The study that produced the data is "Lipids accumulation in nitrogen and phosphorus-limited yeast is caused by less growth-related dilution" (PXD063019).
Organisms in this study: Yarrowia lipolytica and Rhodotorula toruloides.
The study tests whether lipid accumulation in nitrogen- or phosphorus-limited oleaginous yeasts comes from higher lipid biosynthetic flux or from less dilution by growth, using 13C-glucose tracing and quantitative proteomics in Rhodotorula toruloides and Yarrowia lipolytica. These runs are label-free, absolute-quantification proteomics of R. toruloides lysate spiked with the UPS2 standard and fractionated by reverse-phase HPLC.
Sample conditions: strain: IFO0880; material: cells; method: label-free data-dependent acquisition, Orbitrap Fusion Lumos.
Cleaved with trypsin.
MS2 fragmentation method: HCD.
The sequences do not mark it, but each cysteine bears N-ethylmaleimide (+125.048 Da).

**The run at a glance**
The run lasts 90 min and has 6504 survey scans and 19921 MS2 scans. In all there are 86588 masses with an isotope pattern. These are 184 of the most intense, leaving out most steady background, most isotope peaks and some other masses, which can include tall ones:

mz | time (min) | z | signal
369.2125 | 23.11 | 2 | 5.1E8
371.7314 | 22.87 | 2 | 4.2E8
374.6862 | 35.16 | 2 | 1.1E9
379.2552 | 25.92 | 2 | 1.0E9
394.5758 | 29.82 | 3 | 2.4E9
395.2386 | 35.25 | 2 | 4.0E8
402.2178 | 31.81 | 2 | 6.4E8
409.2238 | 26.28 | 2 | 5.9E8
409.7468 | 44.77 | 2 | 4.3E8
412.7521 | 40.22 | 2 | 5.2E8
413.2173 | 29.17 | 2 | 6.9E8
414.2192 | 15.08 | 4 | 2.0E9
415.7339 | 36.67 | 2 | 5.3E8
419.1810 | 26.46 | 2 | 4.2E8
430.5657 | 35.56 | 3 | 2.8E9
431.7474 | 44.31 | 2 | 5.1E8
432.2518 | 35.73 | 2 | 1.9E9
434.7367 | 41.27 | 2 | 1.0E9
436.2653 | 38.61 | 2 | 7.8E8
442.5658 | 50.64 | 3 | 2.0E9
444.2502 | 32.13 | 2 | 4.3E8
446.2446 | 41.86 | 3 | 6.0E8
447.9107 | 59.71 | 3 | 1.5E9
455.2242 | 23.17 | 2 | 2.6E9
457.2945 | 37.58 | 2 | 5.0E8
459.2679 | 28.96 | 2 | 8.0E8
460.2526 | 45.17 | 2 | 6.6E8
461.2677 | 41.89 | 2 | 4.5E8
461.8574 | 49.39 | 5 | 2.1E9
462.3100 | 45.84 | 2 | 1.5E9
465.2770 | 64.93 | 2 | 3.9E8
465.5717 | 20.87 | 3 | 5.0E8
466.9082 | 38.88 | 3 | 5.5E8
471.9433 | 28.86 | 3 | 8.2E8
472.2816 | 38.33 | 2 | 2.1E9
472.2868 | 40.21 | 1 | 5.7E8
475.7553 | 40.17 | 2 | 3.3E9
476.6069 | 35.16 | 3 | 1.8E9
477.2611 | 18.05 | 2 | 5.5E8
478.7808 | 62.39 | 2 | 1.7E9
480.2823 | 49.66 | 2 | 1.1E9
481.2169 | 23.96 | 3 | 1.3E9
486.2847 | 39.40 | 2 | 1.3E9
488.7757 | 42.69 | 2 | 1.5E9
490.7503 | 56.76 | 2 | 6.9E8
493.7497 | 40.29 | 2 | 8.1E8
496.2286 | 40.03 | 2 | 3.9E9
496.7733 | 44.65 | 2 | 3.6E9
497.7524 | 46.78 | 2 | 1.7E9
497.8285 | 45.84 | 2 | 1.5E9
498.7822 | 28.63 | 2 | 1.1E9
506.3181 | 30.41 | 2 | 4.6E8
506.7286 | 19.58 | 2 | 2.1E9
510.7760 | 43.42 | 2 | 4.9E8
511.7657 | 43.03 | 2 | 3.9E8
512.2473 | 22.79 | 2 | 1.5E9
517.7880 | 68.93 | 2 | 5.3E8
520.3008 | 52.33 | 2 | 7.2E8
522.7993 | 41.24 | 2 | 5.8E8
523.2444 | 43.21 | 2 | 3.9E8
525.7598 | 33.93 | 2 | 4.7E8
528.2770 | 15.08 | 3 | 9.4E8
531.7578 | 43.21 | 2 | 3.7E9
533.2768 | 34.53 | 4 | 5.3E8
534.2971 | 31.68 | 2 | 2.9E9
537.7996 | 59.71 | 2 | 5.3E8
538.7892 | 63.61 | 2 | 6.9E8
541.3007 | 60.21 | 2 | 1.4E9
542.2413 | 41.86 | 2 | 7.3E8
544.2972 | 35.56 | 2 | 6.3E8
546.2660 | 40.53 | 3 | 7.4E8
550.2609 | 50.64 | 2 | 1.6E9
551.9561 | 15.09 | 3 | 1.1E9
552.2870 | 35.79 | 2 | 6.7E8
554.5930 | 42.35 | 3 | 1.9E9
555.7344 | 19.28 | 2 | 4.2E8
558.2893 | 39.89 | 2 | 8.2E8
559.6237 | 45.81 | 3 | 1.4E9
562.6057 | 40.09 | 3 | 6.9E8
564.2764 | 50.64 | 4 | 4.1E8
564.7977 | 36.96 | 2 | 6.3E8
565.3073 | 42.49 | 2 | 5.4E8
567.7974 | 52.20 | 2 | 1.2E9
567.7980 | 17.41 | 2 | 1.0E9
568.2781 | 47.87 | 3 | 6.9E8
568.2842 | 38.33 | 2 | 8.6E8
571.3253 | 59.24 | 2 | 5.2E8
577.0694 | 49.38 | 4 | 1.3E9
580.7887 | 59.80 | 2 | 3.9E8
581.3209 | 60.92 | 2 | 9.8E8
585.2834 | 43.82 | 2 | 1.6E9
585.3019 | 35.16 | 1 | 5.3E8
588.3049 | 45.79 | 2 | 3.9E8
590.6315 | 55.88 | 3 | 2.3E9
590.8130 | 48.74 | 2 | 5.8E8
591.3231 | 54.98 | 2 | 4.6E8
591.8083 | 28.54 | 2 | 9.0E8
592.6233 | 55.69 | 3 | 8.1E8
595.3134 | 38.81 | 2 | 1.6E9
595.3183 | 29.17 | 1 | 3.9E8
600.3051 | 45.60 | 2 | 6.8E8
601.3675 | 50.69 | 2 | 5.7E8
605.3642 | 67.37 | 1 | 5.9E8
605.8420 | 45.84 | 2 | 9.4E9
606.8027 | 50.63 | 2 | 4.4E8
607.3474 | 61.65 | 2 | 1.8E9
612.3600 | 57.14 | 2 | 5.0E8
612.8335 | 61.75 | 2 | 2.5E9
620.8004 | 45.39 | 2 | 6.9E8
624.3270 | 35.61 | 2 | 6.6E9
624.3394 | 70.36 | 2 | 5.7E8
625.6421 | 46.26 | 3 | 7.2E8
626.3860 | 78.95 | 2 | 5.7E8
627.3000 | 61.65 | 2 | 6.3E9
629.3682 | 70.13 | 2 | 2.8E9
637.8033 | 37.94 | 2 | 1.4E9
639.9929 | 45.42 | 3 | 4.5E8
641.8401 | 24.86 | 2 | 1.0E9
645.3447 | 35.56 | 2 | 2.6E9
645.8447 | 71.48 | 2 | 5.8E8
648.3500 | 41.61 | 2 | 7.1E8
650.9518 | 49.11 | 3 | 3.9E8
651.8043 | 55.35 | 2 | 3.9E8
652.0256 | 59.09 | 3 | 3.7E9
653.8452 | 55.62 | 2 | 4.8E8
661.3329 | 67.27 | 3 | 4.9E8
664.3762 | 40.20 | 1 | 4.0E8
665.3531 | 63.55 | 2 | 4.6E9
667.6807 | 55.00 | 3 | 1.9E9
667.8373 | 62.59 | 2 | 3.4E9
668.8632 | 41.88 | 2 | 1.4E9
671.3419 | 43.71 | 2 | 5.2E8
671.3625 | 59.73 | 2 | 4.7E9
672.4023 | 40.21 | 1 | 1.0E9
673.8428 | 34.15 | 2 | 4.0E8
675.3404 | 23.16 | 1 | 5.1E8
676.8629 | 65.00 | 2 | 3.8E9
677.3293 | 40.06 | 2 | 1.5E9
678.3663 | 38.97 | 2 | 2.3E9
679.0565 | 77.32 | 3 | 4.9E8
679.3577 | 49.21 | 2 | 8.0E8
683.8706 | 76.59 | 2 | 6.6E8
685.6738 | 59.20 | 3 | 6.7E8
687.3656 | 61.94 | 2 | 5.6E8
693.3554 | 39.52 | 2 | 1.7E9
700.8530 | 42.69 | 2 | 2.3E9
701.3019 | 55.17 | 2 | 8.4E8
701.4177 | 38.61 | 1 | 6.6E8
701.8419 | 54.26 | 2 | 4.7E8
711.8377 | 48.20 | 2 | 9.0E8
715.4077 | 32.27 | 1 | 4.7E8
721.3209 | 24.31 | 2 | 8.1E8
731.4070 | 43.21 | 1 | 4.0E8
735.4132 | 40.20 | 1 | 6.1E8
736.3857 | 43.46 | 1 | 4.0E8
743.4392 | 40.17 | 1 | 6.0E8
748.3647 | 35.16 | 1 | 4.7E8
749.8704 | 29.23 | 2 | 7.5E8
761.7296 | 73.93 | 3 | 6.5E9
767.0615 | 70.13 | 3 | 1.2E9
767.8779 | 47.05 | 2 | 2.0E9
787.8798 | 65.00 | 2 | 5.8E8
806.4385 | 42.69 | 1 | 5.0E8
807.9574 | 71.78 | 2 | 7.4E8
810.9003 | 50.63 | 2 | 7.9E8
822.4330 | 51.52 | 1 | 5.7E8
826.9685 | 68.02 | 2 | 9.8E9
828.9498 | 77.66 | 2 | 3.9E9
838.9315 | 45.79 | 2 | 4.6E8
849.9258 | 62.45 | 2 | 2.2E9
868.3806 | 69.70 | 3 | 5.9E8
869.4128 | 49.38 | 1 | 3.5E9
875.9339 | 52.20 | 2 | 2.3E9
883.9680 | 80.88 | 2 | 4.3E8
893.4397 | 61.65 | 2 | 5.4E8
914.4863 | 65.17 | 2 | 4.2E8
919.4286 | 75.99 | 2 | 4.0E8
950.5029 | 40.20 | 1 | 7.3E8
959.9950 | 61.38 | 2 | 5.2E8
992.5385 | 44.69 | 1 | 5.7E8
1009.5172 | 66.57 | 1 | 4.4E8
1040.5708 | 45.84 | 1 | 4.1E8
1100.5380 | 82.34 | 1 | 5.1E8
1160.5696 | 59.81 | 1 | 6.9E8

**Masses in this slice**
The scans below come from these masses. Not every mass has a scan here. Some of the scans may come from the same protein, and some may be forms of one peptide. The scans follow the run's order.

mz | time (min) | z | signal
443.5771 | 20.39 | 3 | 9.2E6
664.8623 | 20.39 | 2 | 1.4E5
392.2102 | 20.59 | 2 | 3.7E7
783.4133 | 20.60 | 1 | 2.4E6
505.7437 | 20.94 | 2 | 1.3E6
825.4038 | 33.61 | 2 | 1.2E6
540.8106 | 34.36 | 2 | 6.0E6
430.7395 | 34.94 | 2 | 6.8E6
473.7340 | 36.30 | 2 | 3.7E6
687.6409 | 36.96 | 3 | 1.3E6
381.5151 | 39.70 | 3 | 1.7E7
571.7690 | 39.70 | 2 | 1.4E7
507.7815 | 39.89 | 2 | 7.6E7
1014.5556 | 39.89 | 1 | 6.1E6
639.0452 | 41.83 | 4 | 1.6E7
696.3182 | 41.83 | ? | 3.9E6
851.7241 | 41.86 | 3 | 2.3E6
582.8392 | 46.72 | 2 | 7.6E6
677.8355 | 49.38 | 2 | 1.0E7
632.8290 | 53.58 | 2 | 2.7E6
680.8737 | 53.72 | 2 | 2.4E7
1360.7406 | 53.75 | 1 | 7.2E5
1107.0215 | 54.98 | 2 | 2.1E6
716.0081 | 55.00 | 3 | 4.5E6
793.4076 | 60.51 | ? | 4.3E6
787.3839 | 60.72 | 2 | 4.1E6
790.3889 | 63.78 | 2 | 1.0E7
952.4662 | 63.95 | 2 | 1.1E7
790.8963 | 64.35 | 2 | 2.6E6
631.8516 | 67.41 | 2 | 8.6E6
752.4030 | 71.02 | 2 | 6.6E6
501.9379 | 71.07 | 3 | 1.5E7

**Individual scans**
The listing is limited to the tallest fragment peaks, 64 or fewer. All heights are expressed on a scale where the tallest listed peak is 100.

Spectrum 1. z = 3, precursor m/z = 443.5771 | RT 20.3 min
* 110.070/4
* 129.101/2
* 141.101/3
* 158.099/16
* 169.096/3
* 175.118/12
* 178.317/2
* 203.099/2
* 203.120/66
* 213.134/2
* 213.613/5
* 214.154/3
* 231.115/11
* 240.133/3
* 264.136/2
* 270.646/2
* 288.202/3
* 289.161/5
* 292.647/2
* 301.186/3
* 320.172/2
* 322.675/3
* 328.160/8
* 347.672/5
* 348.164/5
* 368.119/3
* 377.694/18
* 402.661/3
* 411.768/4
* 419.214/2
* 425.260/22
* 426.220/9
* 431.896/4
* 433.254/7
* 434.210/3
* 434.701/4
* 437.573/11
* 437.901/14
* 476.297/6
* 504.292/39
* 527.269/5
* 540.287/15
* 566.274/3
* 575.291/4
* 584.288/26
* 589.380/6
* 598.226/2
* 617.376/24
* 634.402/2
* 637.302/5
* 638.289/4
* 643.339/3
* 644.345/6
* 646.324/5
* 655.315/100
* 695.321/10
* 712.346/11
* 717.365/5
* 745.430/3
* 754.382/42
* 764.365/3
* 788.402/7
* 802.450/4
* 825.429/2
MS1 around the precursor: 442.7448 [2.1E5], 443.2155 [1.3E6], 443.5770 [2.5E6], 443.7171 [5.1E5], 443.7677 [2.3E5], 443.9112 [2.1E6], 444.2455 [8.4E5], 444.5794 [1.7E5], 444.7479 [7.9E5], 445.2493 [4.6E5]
Putative peptide: RYIALQGTHNR
P(correct): 99%
Alternative assignments: none
From: FGENESH: predicted gene_2.151 protein (FGENESH: predicted gene_2.151, A0A0K3CD60)
Fragment matches: 175.118: y1+, 289.161: y2+, 426.220: y3+, 213.613: y3++, 527.269: y4+, 264.136: y4++, 584.288: y5+, 292.647: y5++, 712.346: y6+, 825.429: y7+, 320.172: b2+, 433.254: b3+, 504.292: b4+, 617.376: b5+, 745.430: b6+, 802.450: b7+, 566.274: y5-H2O+, 695.321: y6-NH3+, 347.672: y6-H2O++, 348.164: y6-NH3++, 476.297: a4+, 589.380: a5+, 437.573: precursor-H2O+++, 437.901: precursor-NH3+++, 110.070: imm H

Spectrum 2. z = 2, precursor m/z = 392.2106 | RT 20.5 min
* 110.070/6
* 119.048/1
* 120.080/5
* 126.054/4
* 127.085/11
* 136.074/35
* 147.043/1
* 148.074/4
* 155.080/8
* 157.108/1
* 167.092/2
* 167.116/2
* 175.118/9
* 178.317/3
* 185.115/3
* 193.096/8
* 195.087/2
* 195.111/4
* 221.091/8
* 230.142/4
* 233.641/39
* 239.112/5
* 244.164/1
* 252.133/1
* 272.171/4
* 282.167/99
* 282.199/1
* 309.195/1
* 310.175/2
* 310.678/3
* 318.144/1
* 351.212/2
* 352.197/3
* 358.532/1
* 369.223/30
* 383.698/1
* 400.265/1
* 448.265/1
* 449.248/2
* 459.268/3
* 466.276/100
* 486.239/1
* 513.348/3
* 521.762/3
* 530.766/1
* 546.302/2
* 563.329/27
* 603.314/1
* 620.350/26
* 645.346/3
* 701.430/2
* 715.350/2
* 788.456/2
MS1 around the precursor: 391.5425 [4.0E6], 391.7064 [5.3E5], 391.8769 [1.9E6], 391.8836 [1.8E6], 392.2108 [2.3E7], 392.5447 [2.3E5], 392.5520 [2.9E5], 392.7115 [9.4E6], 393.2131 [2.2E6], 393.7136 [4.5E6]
Putative peptide: YGPPPPR
P(correct): 95%
Alternative assignments: none
From: FGENESH: predicted gene_8.281 protein (FGENESH: predicted gene_8.281, A0A0K3CJ92)
Fragment matches: 175.118: y1+, 272.171: y2+, 369.223: y3+, 466.276: y4+, 233.641: y4++, 563.329: y5+, 282.167: y5++, 620.350: y6+, 310.678: y6++, 221.091: b2+, 318.144: b3+, 157.108: y1-H2O+, 351.212: y3-H2O+, 352.197: y3-NH3+, 448.265: y4-H2O+, 449.248: y4-NH3+, 546.302: y5-NH3+, 193.096: a2+, 383.698: precursor-NH3++, 127.085: internal-GP-CO, 155.080: internal-GP, 167.116: internal-PP-CO, 195.111: internal-PP, 252.133: internal-GPP, 136.074: imm Y

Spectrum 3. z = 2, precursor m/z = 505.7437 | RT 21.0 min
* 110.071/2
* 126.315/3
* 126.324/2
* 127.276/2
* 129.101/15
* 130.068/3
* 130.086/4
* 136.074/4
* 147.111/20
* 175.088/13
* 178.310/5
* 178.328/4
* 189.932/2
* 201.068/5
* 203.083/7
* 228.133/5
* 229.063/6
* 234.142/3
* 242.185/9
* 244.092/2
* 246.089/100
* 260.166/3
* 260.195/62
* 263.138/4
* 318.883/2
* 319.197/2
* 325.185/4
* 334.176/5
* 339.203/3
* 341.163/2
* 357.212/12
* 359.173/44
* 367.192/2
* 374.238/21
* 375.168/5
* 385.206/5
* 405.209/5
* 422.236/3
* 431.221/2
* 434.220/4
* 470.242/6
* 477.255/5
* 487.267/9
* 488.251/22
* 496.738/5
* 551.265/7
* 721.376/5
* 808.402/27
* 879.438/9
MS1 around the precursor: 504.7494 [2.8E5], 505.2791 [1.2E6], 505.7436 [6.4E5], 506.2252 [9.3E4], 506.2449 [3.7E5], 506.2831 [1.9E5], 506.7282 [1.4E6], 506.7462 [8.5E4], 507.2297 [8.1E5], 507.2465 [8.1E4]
Putative peptide: MASGITTDSK
P(correct): 95%
Alternative assignments: none
From: VWFA domain-containing protein (FGENESH: predicted gene_10.282, A0A0K3CIU3)
Fragment matches: 147.111: y1+, 234.142: y2+, 551.265: y5+, 721.376: y7+, 808.402: y8+, 879.438: y9+, 203.083: b2+, 129.101: y1-H2O+, 130.086: y1-NH3+, 431.221: y9-H2O++, 175.088: a2+, 496.738: precursor-H2O++

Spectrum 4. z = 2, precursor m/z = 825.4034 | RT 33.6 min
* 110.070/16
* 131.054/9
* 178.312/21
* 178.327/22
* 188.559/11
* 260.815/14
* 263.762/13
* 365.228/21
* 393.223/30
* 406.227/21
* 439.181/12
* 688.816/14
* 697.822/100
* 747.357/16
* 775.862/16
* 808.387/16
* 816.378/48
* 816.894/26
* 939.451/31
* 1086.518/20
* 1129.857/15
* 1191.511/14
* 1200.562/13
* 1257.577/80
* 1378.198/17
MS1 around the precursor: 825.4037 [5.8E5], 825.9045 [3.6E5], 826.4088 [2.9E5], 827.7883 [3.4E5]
Putative peptide: VGVHGNFGQANYSTAK
P(correct): 99%
Alternative assignments: none
From: RHTO0S32e00518g1_1 (RHTO0S_32e00518g, A0A061BIF9)
Fragment matches: 406.227: y4+, 939.451: y9+, 1086.518: y10+, 1200.562: y11+, 1257.577: y12+, 697.822: y13++, 747.357: y14++, 775.862: y15++, 393.223: b4+, 688.816: y13-H2O++, 365.228: a4+, 816.894: precursor-NH3++, 110.070: imm H

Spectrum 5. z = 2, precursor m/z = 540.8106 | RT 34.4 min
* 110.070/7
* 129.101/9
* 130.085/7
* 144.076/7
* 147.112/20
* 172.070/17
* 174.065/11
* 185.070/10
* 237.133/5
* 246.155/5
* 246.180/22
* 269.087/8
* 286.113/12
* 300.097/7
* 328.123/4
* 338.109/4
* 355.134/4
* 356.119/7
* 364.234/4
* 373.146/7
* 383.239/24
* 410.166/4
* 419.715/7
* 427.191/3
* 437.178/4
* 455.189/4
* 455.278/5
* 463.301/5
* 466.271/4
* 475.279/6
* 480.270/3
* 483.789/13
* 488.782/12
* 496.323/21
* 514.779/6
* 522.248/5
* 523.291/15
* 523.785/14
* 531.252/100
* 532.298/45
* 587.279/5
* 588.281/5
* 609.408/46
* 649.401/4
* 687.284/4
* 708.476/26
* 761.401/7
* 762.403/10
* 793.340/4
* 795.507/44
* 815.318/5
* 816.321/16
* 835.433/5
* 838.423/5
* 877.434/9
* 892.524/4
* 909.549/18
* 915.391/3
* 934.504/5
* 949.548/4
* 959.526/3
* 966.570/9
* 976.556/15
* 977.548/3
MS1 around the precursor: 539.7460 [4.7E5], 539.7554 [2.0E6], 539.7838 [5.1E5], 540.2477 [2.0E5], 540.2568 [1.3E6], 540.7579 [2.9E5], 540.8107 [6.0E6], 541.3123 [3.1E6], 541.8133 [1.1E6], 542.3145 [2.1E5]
Putative peptide: NGNSVLLHVK
P(correct): 99%
Alternative assignments: none
From: a variant or close relative of DNA polymerase (Rt10032_c01g0450, A0A511K7V3)
Fragment matches: 147.112: y1+, 246.180: y2+, 383.239: y3+, 496.323: y4+, 609.408: y5+, 708.476: y6+, 795.507: y7+, 909.549: y8+, 455.278: y8++, 966.570: y9+, 483.789: y9++, 172.070: b2+, 286.113: b3+, 373.146: b4+, 835.433: b8+, 934.504: b9+, 129.101: y1-H2O+, 130.085: y1-NH3+, 892.524: y8-NH3+, 949.548: y9-NH3+, 475.279: y9-NH3++, 269.087: b3-NH3+, 355.134: b4-H2O+, 356.119: b4-NH3+, 455.189: b5-NH3+, 144.076: a2+, 532.298: precursor-NH3++, 237.133: internal-HV, 364.234: internal-LLH, 463.301: internal-VLLH, 110.070: imm H

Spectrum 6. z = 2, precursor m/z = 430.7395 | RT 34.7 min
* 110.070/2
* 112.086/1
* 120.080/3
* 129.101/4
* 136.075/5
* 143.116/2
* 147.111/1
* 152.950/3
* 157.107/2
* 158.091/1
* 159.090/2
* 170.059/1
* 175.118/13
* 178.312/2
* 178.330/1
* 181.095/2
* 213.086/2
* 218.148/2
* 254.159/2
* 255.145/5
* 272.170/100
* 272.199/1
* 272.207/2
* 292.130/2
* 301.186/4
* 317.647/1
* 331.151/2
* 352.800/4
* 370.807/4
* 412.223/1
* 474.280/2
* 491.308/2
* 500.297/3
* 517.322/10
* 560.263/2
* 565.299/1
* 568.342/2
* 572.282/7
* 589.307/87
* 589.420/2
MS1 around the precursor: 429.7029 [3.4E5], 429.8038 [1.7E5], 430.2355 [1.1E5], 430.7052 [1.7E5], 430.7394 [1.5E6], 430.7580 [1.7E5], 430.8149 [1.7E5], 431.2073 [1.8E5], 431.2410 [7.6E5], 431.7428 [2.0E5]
Putative peptide: RGFLDPR
P(correct): 30%
Alternative assignments: none
From: RHTO0S11e06282g1_1 (RHTO0S_11e06282g, A0A061B7M6), if the peptide is right
Fragment matches: 175.118: y1+, 272.170: y2+, 474.280: b4+, 589.307: b5+, 157.107: y1-H2O+, 158.091: y1-NH3+, 254.159: y2-H2O+, 255.145: y2-NH3+, 572.282: b5-NH3+, 213.086: internal-DP, 112.086: imm R-NH3, 120.080: imm F

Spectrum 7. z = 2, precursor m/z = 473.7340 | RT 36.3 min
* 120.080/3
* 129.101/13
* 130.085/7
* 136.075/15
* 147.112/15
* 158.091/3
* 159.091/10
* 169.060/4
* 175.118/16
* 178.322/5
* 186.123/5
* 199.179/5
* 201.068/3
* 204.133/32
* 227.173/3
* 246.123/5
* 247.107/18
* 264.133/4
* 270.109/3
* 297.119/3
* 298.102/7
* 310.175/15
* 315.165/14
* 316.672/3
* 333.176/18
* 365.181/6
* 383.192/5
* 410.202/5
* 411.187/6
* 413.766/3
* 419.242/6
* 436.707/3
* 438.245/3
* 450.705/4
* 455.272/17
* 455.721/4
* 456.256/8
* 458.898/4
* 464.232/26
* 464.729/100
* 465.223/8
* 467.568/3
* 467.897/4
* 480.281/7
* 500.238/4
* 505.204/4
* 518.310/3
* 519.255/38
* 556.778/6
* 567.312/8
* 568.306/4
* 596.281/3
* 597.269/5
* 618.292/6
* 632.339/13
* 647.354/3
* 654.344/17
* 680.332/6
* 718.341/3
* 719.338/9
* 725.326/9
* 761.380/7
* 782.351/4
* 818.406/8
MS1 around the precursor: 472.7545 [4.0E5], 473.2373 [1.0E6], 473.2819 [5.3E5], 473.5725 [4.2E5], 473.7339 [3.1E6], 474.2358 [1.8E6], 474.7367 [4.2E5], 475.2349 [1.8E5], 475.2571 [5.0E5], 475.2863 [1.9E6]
Putative peptide: QGELWEGK
P(correct): 99%
Alternative assignments: none
From: VWFA domain-containing protein (FGENESH: predicted gene_10.282, A0A0K3CIU3)
Fragment matches: 147.112: y1+, 204.133: y2+, 333.176: y3+, 519.255: y4+, 632.339: y5+, 316.672: y5++, 761.380: y6+, 818.406: y7+, 129.101: y1-H2O+, 130.085: y1-NH3+, 186.123: y2-H2O+, 315.165: y3-H2O+, 169.060: b2-NH3+, 297.119: b3-H2O+, 298.102: b3-NH3+, 410.202: b4-H2O+, 411.187: b4-NH3+, 596.281: b5-H2O+, 597.269: b5-NH3+, 725.326: b6-H2O+, 782.351: b7-H2O+, 158.091: a2+, 464.729: precursor-H2O++, 465.223: precursor-NH3++, 159.091: imm W

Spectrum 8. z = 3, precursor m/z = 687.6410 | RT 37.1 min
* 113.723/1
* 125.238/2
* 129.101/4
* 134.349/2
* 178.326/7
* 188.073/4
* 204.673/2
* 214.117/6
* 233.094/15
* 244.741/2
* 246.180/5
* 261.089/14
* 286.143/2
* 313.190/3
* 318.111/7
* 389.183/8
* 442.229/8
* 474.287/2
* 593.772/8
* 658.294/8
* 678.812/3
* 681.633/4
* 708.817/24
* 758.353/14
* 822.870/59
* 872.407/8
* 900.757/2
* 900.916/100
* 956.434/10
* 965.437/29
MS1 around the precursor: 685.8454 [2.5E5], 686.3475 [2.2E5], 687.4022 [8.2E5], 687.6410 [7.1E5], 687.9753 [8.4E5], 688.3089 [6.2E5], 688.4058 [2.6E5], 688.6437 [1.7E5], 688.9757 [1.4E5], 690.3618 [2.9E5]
Putative peptide: MEGVEVTEGQQQECGRR
P(correct): 99%
Alternative assignments: none
From: BY PROTMAP: gi|647397946|emb|CDR41404.1| RHTO0S06e01530g1_1 [Rhodosporidium toruloides] (FGENESH: predicted gene_2.63, A0A0K3C846)
Fragment matches: 593.772: y9++, 658.294: y10++, 708.817: y11++, 758.353: y12++, 822.870: y13++, 872.407: y14++, 900.916: y15++, 965.437: y16++, 261.089: b2+, 318.111: b3+, 956.434: y16-H2O++, 233.094: a2+, 681.633: precursor-H2O+++

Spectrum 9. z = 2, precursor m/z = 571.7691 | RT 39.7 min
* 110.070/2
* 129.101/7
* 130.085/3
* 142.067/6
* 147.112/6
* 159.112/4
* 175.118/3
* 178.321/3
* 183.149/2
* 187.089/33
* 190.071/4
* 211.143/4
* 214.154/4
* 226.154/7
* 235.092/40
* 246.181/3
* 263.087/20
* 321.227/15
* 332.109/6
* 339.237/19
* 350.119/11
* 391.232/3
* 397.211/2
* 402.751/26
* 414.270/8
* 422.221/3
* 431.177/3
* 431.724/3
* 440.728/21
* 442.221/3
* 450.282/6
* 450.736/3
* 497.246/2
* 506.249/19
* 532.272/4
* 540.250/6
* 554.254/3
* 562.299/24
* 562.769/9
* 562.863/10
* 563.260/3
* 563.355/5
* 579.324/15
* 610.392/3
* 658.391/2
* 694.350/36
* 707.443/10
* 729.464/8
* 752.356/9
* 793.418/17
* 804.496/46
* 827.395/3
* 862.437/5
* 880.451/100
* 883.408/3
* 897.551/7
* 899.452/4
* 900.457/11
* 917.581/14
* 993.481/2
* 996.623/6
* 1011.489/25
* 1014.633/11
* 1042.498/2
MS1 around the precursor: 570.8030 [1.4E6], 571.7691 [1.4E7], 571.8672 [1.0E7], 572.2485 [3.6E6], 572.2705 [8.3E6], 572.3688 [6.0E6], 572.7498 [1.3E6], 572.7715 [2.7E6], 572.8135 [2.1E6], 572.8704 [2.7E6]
Putative peptide: MMSVDEFRK
P(correct): 99%
Alternative assignments: none
From: Putative N6-adenine methyltransferase-domain containing protein (FGENESH: predicted gene_10.313, A0A0K3CMB5)
Fragment matches: 147.112: y1+, 450.282: y3+, 579.324: y4+, 694.350: y5+, 793.418: y6+, 397.211: y6++, 880.451: y7+, 440.728: y7++, 1011.489: y8+, 506.249: y8++, 263.087: b2+, 350.119: b3+, 129.101: y1-H2O+, 130.085: y1-NH3+, 562.299: y4-NH3+, 862.437: y7-H2O+, 431.724: y7-H2O++, 993.481: y8-H2O+, 497.246: y8-H2O++, 332.109: b3-H2O+, 431.177: b4-H2O+, 235.092: a2+, 562.769: precursor-H2O++, 563.260: precursor-NH3++
Apparently also in the isolation window: KPLPPPVPAVK (2+, m/z 571.87): 226.154: b2+, 246.181: y2+, 339.237: b3+, 414.270: y4+, 610.392: y6+, 707.443: y7+, 729.464: b7+, 804.496: y8+, 897.551: b9+, 917.581: y9+, 996.623: b10+, 1014.633: y10+

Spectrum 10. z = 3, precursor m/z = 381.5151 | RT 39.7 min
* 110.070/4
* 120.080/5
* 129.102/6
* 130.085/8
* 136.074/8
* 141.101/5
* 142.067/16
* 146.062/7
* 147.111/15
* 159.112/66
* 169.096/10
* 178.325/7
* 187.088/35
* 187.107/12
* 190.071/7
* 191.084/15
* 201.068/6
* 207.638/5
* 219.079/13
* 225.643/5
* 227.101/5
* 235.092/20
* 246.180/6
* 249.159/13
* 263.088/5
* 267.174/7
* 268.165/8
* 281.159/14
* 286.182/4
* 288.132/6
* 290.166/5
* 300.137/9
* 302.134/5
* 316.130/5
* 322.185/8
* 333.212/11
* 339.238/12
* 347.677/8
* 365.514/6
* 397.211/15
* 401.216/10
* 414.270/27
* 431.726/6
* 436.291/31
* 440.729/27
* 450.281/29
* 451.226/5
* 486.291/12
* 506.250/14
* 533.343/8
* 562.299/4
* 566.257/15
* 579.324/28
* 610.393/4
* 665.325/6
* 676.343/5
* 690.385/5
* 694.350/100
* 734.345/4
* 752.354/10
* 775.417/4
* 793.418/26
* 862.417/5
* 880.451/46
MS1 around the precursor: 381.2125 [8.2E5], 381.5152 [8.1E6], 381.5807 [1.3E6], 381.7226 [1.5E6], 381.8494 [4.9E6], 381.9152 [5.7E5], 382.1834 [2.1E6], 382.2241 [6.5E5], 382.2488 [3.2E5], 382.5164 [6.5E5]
The same neutral mass as scan 9, at another charge and at about the same time. Recurring here: that scan's y3+, y4+, y5+, y6+, y6++, y7+, y7++ and y8++.
Putative peptide: MMSVDEFRK
P(correct): 99%
Alternative assignments: none
From: Putative N6-adenine methyltransferase-domain containing protein (FGENESH: predicted gene_10.313, A0A0K3CMB5)
Fragment matches: 147.111: y1+, 450.281: y3+, 225.643: y3++, 579.324: y4+, 290.166: y4++, 694.350: y5+, 347.677: y5++, 793.418: y6+, 397.211: y6++, 880.451: y7+, 440.729: y7++, 506.250: y8++, 263.088: b2+, 129.102: y1-H2O+, 130.085: y1-NH3+, 562.299: y4-NH3+, 281.159: y4-H2O++, 676.343: y5-H2O+, 431.726: y7-H2O++, 235.092: a2+, 159.112: internal-SV-CO, 169.096: internal-SV-H2O, 187.107: internal-SV, 191.084: internal-MS-CO, 201.068: internal-MS-H2O, 219.079: internal-MS, 302.134: internal-SVD, 120.080: imm F
Apparently also in the isolation window: KPLPPPVPAVK (3+, m/z 381.58): 246.180: y2+, 339.238: b3+, 414.270: y4+, 436.291: b4+, 533.343: b5+, 610.393: y6+

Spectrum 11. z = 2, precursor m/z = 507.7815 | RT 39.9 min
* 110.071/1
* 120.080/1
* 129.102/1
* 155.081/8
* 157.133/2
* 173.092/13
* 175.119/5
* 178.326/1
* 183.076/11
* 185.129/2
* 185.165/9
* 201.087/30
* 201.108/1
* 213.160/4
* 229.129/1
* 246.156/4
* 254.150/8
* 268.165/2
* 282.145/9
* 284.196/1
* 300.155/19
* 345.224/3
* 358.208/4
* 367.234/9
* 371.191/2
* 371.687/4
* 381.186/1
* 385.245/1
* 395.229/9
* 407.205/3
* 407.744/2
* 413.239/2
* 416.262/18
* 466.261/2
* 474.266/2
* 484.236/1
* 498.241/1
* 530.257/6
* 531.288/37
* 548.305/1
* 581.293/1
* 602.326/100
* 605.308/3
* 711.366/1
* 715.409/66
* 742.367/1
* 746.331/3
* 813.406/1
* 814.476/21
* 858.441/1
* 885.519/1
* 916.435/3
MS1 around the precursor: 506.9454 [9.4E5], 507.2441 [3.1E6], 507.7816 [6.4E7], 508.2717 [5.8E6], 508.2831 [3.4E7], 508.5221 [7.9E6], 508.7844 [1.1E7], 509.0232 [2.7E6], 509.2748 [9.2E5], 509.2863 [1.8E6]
Putative peptide: EAVIADAVAR
P(correct): 99%
Alternative assignments: none
From: DNA polymerase (Rt10032_c01g0450, A0A511K7V3)
Fragment matches: 175.119: y1+, 246.156: y2+, 345.224: y3+, 416.262: y4+, 531.288: y5+, 602.326: y6+, 715.409: y7+, 358.208: y7++, 814.476: y8+, 407.744: y8++, 885.519: y9+, 201.087: b2+, 300.155: b3+, 413.239: b4+, 229.129: y2-NH3+, 183.076: b2-H2O+, 282.145: b3-H2O+, 395.229: b4-H2O+, 466.261: b5-H2O+, 581.293: b6-H2O+, 173.092: a2+, 385.245: a4+, 157.133: internal-IA-CO, 185.129: internal-IA, 185.165: internal-VI-CO, 213.160: internal-VI, 284.196: internal-AVI, 371.191: internal-IADA

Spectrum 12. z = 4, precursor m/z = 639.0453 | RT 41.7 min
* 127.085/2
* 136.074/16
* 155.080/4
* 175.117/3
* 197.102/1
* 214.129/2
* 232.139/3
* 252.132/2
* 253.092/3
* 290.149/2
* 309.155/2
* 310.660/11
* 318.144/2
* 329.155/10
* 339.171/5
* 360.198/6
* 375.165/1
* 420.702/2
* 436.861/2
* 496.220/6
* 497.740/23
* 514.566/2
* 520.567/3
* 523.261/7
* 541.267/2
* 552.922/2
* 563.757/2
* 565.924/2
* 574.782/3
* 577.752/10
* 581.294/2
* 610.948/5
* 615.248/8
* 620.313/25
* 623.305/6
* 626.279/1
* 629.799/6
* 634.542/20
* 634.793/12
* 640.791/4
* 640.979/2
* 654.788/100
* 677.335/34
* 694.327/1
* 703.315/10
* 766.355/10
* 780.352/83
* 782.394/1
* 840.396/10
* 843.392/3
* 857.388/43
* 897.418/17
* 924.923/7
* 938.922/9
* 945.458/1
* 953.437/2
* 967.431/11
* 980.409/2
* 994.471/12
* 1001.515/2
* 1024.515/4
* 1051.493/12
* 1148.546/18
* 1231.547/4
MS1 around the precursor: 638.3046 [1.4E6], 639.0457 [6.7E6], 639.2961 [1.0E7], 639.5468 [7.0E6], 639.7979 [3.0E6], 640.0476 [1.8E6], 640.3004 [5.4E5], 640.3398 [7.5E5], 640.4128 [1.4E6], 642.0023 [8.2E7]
Putative peptide: GRN(deam)GGGDYGRYPGPPGPGYGPYGQR
P(correct): 98%
Alternative assignments: none
From: FGENESH: predicted gene_8.281 protein (FGENESH: predicted gene_8.281, A0A0K3CJ92)
Fragment matches: 175.117: y1+, 360.198: y3+, 523.261: y4+, 620.313: y5+, 310.660: y5++, 677.335: y6+, 339.171: y6++, 840.396: y7+, 420.702: y7++, 897.418: y8+, 994.471: y9+, 497.740: y9++, 1051.493: y10+, 1148.546: y11+, 574.782: y11++, 623.305: y12++, 214.129: b2+, 329.155: b3+, 615.248: b7+, 496.220: b10++, 577.752: b11++, 626.279: b12++, 654.788: b13++, 436.861: b13+++, 703.315: b14++, 780.352: b16++, 520.567: b16+++, 552.922: b17+++, 857.388: b18++, 938.922: b19++, 967.431: b20++, 197.102: b2-NH3+, 634.542: precursor-H2O++++, 634.793: precursor-NH3++++, 127.085: internal-PG-CO, 155.080: internal-PG, 252.132: internal-PGP, 309.155: internal-GPPG, 318.144: internal-YPG, 375.165: internal-GPGY, 136.074: imm Y

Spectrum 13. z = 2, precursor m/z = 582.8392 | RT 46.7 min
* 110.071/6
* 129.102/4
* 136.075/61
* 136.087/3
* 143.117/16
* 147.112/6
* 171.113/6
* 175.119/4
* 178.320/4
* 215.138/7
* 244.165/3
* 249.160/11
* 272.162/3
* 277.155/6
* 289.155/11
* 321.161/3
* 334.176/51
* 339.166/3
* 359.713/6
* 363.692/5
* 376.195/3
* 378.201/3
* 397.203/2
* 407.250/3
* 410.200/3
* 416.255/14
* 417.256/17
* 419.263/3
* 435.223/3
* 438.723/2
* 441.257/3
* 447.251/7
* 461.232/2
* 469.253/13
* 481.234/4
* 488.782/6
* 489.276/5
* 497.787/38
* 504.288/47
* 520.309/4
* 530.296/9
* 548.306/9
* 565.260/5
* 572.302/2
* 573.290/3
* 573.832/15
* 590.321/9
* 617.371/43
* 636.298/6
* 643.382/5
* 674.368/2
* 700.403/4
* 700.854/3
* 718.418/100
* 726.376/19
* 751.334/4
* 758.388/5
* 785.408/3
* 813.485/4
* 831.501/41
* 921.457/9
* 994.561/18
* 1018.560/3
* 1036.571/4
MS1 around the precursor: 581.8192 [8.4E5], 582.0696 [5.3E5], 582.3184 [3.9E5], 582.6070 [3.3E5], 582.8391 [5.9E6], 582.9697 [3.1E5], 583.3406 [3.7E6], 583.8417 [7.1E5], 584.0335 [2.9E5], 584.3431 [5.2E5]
Putative peptide: GLYLTLSGGRK
P(correct): 50%
Alternative assignments: GIYLTLSGGRK [50%]
Leucine and isoleucine cannot be told apart here.
From: RHTO0S11e06282g1_1 (RHTO0S_11e06282g, A0A061B7M6)
Fragment matches (top candidate): 147.112: y1+, 417.256: y4+, 504.288: y5+, 617.371: y6+, 718.418: y7+, 359.713: y7++, 831.501: y8+, 416.255: y8++, 994.561: y9+, 497.787: y9++, 171.113: b2+, 334.176: b3+, 548.306: b5+, 1018.560: b10+, 129.102: y1-H2O+, 700.403: y7-H2O+, 813.485: y8-H2O+, 407.250: y8-H2O++, 488.782: y9-H2O++, 489.276: y9-NH3++, 530.296: b5-H2O+, 643.382: b6-H2O+, 143.117: a2+, 520.309: a5+, 573.832: precursor-H2O++, 215.138: internal-LT, 249.160: internal-LY-CO, 277.155: internal-LY, 378.201: internal-YLT, 136.075: imm Y

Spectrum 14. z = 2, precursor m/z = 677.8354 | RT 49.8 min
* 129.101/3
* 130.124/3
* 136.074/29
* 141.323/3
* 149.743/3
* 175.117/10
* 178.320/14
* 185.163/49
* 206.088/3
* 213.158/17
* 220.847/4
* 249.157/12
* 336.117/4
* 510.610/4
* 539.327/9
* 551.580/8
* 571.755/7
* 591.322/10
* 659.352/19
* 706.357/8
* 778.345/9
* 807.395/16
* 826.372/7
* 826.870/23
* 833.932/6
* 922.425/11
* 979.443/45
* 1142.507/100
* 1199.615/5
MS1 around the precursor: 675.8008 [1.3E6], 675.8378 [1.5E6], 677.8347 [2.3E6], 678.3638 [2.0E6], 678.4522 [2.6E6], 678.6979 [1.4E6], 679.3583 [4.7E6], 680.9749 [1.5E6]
Putative peptide: VIYGDTDSVMVR
P(correct): 99%
Alternative assignments: none
From: DNA polymerase (Rt10032_c01g0450, A0A511K7V3)
Fragment matches: 175.117: y1+, 591.322: y5+, 706.357: y6+, 807.395: y7+, 922.425: y8+, 979.443: y9+, 1142.507: y10+, 571.755: y10++, 213.158: b2+, 185.163: a2+, 336.117: internal-YGD, 136.074: imm Y

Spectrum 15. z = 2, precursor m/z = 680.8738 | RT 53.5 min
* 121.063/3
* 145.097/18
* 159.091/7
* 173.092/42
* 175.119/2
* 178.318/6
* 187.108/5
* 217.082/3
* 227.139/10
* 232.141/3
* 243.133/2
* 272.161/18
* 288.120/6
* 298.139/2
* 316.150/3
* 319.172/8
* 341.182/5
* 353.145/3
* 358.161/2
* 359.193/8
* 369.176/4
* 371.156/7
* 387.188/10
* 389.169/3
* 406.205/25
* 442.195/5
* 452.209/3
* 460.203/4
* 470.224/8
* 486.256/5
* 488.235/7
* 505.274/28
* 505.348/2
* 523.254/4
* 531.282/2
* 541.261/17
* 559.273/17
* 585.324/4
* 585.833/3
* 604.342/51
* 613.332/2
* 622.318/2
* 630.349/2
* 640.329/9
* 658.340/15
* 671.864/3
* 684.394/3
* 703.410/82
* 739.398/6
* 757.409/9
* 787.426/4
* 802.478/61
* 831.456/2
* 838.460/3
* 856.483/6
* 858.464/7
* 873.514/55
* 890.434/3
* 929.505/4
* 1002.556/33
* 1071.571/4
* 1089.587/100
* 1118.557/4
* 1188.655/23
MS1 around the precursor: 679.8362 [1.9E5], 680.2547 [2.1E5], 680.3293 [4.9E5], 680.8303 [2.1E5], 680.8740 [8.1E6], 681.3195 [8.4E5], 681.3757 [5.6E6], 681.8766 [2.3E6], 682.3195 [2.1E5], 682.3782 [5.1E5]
Putative peptide: TAVSEAVVVVSSGR
P(correct): 99%
Alternative assignments: none
From: Actin-related protein (AAT19DRAFT_9238, A0A2T0AJP9)
Fragment matches: 175.119: y1+, 232.141: y2+, 319.172: y3+, 406.205: y4+, 505.274: y5+, 604.342: y6+, 703.410: y7+, 802.478: y8+, 873.514: y9+, 1002.556: y10+, 1089.587: y11+, 1188.655: y12+, 630.349: y13++, 173.092: b2+, 272.161: b3+, 359.193: b4+, 488.235: b5+, 559.273: b6+, 658.340: b7+, 757.409: b8+, 856.483: b9+, 1071.571: y11-H2O+, 585.833: y12-H2O++, 341.182: b4-H2O+, 470.224: b5-H2O+, 541.261: b6-H2O+, 640.329: b7-H2O+, 739.398: b8-H2O+, 838.460: b9-H2O+, 145.097: a2+, 671.864: precursor-H2O++, 187.108: internal-VS, 217.082: internal-SE, 288.120: internal-SEA, 298.139: internal-VSE-H2O, 316.150: internal-VSE, 387.188: internal-AVSE

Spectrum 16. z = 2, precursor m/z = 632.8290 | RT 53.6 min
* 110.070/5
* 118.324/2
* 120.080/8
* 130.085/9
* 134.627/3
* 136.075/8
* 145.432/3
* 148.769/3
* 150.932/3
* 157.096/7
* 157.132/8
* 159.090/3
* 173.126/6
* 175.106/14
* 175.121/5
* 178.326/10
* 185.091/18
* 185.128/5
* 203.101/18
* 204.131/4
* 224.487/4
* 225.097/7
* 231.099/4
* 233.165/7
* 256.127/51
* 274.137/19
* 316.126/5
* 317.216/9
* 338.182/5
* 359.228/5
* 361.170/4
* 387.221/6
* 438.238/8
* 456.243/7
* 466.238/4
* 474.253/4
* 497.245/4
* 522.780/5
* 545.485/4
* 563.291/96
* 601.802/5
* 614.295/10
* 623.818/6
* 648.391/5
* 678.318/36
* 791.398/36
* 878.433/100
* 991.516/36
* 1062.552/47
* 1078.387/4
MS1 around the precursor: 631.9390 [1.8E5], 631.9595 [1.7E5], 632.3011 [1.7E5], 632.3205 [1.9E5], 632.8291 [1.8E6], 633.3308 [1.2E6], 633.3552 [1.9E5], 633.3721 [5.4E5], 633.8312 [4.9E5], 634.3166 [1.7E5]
Putative peptide: TTALSLDPYQR
P(correct): 99%
Alternative assignments: none
From: BY PROTMAP: gi|472587070|gb|EMS24569.1| NADP-dependent leukotriene B4 12-hydroxydehydrogenase [Rhodosporidium toruloides NP11] (FGENESH: predicted gene_2.389, A0A0K3C6R5)
Fragment matches: 175.121: y1+, 466.238: y3+, 563.291: y4+, 678.318: y5+, 791.398: y6+, 878.433: y7+, 991.516: y8+, 1062.552: y9+, 203.101: b2+, 274.137: b3+, 387.221: b4+, 474.253: b5+, 522.780: y9-H2O++, 185.091: b2-H2O+, 256.127: b3-H2O+, 456.243: b5-H2O+, 175.106: a2+, 359.228: a4+, 623.818: precursor-H2O++, 157.132: internal-AL-CO, 185.128: internal-AL, 136.075: imm Y

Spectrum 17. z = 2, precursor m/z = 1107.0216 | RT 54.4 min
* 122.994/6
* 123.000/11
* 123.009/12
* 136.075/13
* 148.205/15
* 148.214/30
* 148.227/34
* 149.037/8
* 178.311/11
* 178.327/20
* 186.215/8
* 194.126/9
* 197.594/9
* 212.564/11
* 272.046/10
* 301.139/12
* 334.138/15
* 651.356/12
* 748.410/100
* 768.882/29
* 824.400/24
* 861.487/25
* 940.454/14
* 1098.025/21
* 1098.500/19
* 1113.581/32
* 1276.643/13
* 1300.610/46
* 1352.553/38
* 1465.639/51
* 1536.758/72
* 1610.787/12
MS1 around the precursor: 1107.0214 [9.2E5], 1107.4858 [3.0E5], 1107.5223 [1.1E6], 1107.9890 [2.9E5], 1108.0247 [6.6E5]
Putative peptide: (ac)-AGYSQQPYYHDLPPGPQPR
P(correct): 90%
Alternative assignments: none
From: Chitin synthase (FGENESH: predicted gene_11.58, A0A0K3CR72)
Fragment matches: 651.356: y6+, 748.410: y7+, 861.487: y8+, 1113.581: y10+, 1276.643: y11+, 1536.758: y13+, 768.882: y13++, 940.454: y16++, 334.138: b3+, 1352.553: b11+, 1465.639: b12+, 824.400: y14-NH3++, 1098.025: precursor-H2O++, 1098.500: precursor-NH3++, 136.075: imm Y

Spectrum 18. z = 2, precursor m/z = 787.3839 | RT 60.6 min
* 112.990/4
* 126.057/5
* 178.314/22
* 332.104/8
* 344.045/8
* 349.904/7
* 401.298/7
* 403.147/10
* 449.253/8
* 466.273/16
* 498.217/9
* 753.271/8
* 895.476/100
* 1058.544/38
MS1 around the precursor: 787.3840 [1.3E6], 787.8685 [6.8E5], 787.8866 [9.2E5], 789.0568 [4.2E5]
Putative peptide: SEDALYPNFAPPPR
P(correct): 90%
Alternative assignments: none
From: PB1 domain-containing protein (AAT19DRAFT_8772, A0A2T0AI84)
Fragment matches: 466.273: y4+, 895.476: y8+, 1058.544: y9+, 332.104: b3+, 403.147: b4+, 449.253: y4-NH3+, 498.217: b5-H2O+

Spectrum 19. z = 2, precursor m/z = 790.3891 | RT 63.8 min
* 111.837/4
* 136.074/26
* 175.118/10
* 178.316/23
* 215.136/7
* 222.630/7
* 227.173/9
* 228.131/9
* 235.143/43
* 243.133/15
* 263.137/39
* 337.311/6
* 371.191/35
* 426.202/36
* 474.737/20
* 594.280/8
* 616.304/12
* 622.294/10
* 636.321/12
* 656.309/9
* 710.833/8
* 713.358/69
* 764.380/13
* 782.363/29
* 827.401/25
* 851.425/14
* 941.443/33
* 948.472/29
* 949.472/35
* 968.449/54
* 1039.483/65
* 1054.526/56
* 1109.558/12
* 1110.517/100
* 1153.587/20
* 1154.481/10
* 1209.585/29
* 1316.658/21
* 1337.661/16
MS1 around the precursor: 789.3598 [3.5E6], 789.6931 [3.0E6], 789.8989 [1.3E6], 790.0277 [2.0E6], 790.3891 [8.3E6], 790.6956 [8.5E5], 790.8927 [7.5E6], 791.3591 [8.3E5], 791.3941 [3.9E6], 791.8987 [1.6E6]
Putative peptide: IEQVAAWEIDSYR
P(correct): 99%
Alternative assignments: none
From: BY PROTMAP: gi|647397946|emb|CDR41404.1| RHTO0S06e01530g1_1 [Rhodosporidium toruloides] (FGENESH: predicted gene_2.63, A0A0K3C846)
Fragment matches: 175.118: y1+, 782.363: y6+, 968.449: y7+, 1039.483: y8+, 1110.517: y9+, 1209.585: y10+, 243.133: b2+, 371.191: b3+, 215.136: a2+, 136.074: imm Y
Apparently also in the isolation window: VYYVLNNPPEGWK (2+, m/z 789.90): 263.137: b2+, 426.202: b3+, 616.304: y5+, 713.358: y6+, 827.401: y7+, 941.443: y8+, 1054.526: y9+, 1316.658: y11+

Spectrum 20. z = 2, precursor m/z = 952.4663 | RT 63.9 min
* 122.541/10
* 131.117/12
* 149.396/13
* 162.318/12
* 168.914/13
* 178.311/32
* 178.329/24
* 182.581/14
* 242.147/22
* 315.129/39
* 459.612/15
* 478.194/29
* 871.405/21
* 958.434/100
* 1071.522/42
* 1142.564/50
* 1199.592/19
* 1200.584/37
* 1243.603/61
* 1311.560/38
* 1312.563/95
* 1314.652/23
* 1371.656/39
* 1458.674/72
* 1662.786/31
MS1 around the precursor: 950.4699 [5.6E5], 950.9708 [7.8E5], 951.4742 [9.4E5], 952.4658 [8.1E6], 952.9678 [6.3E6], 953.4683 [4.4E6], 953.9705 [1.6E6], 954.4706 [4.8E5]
Putative peptide: LQGFSGATAISSNQYFGR
P(correct): 99%
Alternative assignments: none
From: Arf-GAP domain-containing protein (AAT19DRAFT_9902, A0A2T0A198)
Fragment matches: 871.405: y7+, 958.434: y8+, 1071.522: y9+, 1142.564: y10+, 1243.603: y11+, 1314.652: y12+, 1371.656: y13+, 1458.674: y14+, 1662.786: y16+, 242.147: b2+

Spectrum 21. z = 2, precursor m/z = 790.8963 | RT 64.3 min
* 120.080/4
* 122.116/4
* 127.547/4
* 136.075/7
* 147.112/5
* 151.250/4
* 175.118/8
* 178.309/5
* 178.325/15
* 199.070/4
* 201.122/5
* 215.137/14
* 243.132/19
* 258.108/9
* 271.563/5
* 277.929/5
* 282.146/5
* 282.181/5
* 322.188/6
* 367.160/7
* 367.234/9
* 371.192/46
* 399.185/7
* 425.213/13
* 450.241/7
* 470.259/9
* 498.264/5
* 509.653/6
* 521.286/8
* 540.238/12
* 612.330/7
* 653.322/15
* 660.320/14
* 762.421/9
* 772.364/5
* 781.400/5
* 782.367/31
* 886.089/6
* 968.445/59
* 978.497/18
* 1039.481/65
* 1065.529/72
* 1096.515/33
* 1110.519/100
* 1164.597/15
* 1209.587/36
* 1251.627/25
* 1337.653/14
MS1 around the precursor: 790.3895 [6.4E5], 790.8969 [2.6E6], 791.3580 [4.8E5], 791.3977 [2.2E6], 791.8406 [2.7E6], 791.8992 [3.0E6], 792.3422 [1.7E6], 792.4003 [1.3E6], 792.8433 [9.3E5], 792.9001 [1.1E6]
Putative peptide: IEQVAAWEIDSYR via the M+1 peak
P(correct): 90%
Alternative assignments: none
From: BY PROTMAP: gi|647397946|emb|CDR41404.1| RHTO0S06e01530g1_1 [Rhodosporidium toruloides] (FGENESH: predicted gene_2.63, A0A0K3C846)
Fragment matches: 175.118: y1+, 425.213: y3+, 540.238: y4+, 653.322: y5+, 782.367: y6+, 968.445: y7+, 1039.481: y8+, 1110.519: y9+, 1209.587: y10+, 1337.653: y11+, 243.132: b2+, 371.192: b3+, 470.259: b4+, 612.330: b6+, 660.320: y11-H2O++, 215.137: a2+, 258.108: internal-EQ, 136.075: imm Y

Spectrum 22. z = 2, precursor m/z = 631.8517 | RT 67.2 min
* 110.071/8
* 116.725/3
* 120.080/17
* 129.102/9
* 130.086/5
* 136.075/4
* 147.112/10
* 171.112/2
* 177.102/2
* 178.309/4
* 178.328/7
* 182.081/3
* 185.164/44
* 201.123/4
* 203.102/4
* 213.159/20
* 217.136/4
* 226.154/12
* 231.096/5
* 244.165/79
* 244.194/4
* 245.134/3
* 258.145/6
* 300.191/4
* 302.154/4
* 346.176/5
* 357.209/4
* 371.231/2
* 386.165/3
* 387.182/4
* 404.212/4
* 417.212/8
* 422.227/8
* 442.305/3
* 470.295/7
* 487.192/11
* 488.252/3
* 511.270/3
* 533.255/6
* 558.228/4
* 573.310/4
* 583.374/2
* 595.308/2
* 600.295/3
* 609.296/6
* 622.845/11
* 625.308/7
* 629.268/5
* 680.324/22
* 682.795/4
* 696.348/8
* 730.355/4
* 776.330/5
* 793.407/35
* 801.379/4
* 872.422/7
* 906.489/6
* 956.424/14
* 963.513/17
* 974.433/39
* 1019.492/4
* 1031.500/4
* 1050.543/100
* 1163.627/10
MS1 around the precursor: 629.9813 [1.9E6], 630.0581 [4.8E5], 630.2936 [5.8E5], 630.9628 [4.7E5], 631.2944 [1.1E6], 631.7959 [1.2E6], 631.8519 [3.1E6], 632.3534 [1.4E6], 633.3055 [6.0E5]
Putative peptide: VLSGLLFEQEK
P(correct): 99%
Alternative assignments: none
From: FGENESH: predicted gene_2.151 protein (FGENESH: predicted gene_2.151, A0A0K3CD60)
Fragment matches: 147.112: y1+, 404.212: y3+, 533.255: y4+, 680.324: y5+, 793.407: y6+, 906.489: y7+, 963.513: y8+, 1050.543: y9+, 1163.627: y10+, 213.159: b2+, 300.191: b3+, 357.209: b4+, 470.295: b5+, 583.374: b6+, 129.102: y1-H2O+, 130.086: y1-NH3+, 258.145: y2-H2O+, 387.182: y3-NH3+, 573.310: y10-H2O++, 185.164: a2+, 622.845: precursor-H2O++, 171.112: internal-GL, 201.123: internal-LS, 371.231: internal-LSGL, 120.080: imm F

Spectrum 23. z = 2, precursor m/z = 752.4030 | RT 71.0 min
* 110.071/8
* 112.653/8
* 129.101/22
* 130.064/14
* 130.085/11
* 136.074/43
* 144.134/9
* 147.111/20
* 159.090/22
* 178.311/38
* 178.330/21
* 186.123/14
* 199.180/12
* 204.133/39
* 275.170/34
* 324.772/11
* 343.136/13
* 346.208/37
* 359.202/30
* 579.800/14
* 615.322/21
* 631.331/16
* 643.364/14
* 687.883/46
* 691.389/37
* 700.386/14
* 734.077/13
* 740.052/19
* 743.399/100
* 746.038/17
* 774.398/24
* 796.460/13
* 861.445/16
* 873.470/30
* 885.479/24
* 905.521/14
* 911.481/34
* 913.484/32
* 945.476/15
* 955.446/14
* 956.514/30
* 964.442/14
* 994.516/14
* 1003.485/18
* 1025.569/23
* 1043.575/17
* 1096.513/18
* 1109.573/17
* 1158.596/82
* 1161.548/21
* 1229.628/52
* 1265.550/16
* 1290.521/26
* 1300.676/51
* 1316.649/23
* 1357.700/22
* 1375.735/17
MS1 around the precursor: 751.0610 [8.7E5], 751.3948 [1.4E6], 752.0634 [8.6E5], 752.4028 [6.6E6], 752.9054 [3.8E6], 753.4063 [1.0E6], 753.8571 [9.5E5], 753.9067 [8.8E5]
Putative peptide: EMRILMVGLDAAGK
P(correct): 99%
Alternative assignments: none
From: ADP-ribosylation factor (FGENESH: predicted gene_11.203, A0A061B372)
Fragment matches: 147.111: y1+, 204.133: y2+, 275.170: y3+, 346.208: y4+, 631.331: y7+, 861.445: y9+, 687.883: y13++, 643.364: b5+, 774.398: b6+, 873.470: b7+, 1043.575: b9+, 1158.596: b10+, 579.800: b10++, 1229.628: b11+, 615.322: b11++, 1300.676: b12+, 1357.700: b13+, 129.101: y1-H2O+, 130.085: y1-NH3+, 186.123: y2-H2O+, 956.514: y10-H2O+, 1025.569: b9-H2O+, 743.399: precursor-H2O++

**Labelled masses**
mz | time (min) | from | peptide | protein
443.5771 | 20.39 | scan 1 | RYIALQGTHNR | FGENESH: predicted gene_2.151 protein (A0A0K3CD60)
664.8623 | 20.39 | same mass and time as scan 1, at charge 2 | RYIALQGTHNR | FGENESH: predicted gene_2.151 protein (A0A0K3CD60)
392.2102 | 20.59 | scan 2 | YGPPPPR | FGENESH: predicted gene_8.281 protein (A0A0K3CJ92)
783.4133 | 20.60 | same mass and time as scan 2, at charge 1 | YGPPPPR | FGENESH: predicted gene_8.281 protein (A0A0K3CJ92)
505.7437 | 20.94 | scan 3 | MASGITTDSK | VWFA domain-containing protein (A0A0K3CIU3)
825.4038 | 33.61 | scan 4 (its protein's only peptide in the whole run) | VGVHGNFGQANYSTAK | RHTO0S32e00518g1_1 (A0A061BIF9) (rests on one peptide)
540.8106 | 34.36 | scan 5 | NGNSVLLHVK | a variant or close relative of DNA polymerase (A0A511K7V3)
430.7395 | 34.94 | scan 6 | RGFLDPR (only a guess) | RHTO0S11e06282g1_1 (A0A061B7M6), if the peptide is right
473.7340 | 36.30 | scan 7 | QGELWEGK | VWFA domain-containing protein (A0A0K3CIU3)
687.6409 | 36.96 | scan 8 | MEGVEVTEGQQQECGRR | BY PROTMAP: gi|647397946|emb|CDR41404.1| RHTO0S06e01530g1_1 [Rhodosporidium toruloides] (A0A0K3C846)
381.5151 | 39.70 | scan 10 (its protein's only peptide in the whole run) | MMSVDEFRK | Putative N6-adenine methyltransferase-domain containing protein (A0A0K3CMB5) (rests on one peptide)
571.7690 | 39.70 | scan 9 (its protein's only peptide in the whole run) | MMSVDEFRK | Putative N6-adenine methyltransferase-domain containing protein (A0A0K3CMB5) (rests on one peptide)
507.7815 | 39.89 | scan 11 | EAVIADAVAR | DNA polymerase (A0A511K7V3)
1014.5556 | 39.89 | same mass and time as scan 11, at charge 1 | EAVIADAVAR | DNA polymerase (A0A511K7V3)
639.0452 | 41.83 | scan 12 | GRN(deam)GGGDYGRYPGPPGPGYGPYGQR | FGENESH: predicted gene_8.281 protein (A0A0K3CJ92)
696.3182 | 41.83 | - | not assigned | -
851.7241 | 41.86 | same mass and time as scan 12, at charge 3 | GRN(deam)GGGDYGRYPGPPGPGYGPYGQR | FGENESH: predicted gene_8.281 protein (A0A0K3CJ92)
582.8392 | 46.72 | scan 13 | GLYLTLSGGRK (I or L uncertain) | RHTO0S11e06282g1_1 (A0A061B7M6)
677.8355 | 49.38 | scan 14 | VIYGDTDSVMVR | DNA polymerase (A0A511K7V3)
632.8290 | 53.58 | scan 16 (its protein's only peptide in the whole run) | TTALSLDPYQR | BY PROTMAP: gi|472587070|gb|EMS24569.1| NADP-dependent leukotriene B4 12-hydroxydehydrogenase [Rhodosporidium toruloides NP11] (A0A0K3C6R5) (rests on one peptide)
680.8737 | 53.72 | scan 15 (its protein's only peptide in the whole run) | TAVSEAVVVVSSGR | Actin-related protein (A0A2T0AJP9) (rests on one peptide)
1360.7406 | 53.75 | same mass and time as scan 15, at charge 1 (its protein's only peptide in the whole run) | TAVSEAVVVVSSGR | Actin-related protein (A0A2T0AJP9) (rests on one peptide)
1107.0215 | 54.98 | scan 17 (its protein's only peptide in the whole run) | (ac)-AGYSQQPYYHDLPPGPQPR | Chitin synthase (A0A0K3CR72) (rests on one peptide)
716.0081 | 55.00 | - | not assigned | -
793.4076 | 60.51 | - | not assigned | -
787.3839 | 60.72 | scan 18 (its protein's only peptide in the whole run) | SEDALYPNFAPPPR | PB1 domain-containing protein (A0A2T0AI84) (rests on one peptide)
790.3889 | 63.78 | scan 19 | IEQVAAWEIDSYR | BY PROTMAP: gi|647397946|emb|CDR41404.1| RHTO0S06e01530g1_1 [Rhodosporidium toruloides] (A0A0K3C846)
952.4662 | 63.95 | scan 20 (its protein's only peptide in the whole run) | LQGFSGATAISSNQYFGR | Arf-GAP domain-containing protein (A0A2T0A198) (rests on one peptide)
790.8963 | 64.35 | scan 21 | IEQVAAWEIDSYR via the M+1 peak | BY PROTMAP: gi|647397946|emb|CDR41404.1| RHTO0S06e01530g1_1 [Rhodosporidium toruloides] (A0A0K3C846)
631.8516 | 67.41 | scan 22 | VLSGLLFEQEK | FGENESH: predicted gene_2.151 protein (A0A0K3CD60)
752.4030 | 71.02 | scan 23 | EMRILMVGLDAAGK | ADP-ribosylation factor (A0A061B372)
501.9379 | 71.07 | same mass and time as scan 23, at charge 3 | EMRILMVGLDAAGK | ADP-ribosylation factor (A0A061B372)

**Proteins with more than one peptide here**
- Scans 1 and 22: 2 peptides of FGENESH: predicted gene_2.151 protein (FGENESH: predicted gene_2.151, A0A0K3CD60). These scans cover residues 618-628 and 743-753 of its 927 residues.
- Scans 2 and 12: 2 peptides of FGENESH: predicted gene_8.281 protein (FGENESH: predicted gene_8.281, A0A0K3CJ92). These scans cover residues 218-242 and 255-261 of its 496 residues.
- Scans 3 and 7: 2 peptides of VWFA domain-containing protein (FGENESH: predicted gene_10.282, A0A0K3CIU3). These scans cover residues 300-309 and 573-580 of its 1450 residues.
- Scans 5, 11 and 14: 3 peptides of DNA polymerase (Rt10032_c01g0450, A0A511K7V3) or of its close relatives.
- Scans 8, 19 and 21: 2 peptides of BY PROTMAP: gi|647397946|emb|CDR41404.1| RHTO0S06e01530g1_1 [Rhodosporidium toruloides] (FGENESH: predicted gene_2.63, A0A0K3C846). These scans cover residues 65-77 and 239-255 of its 271 residues.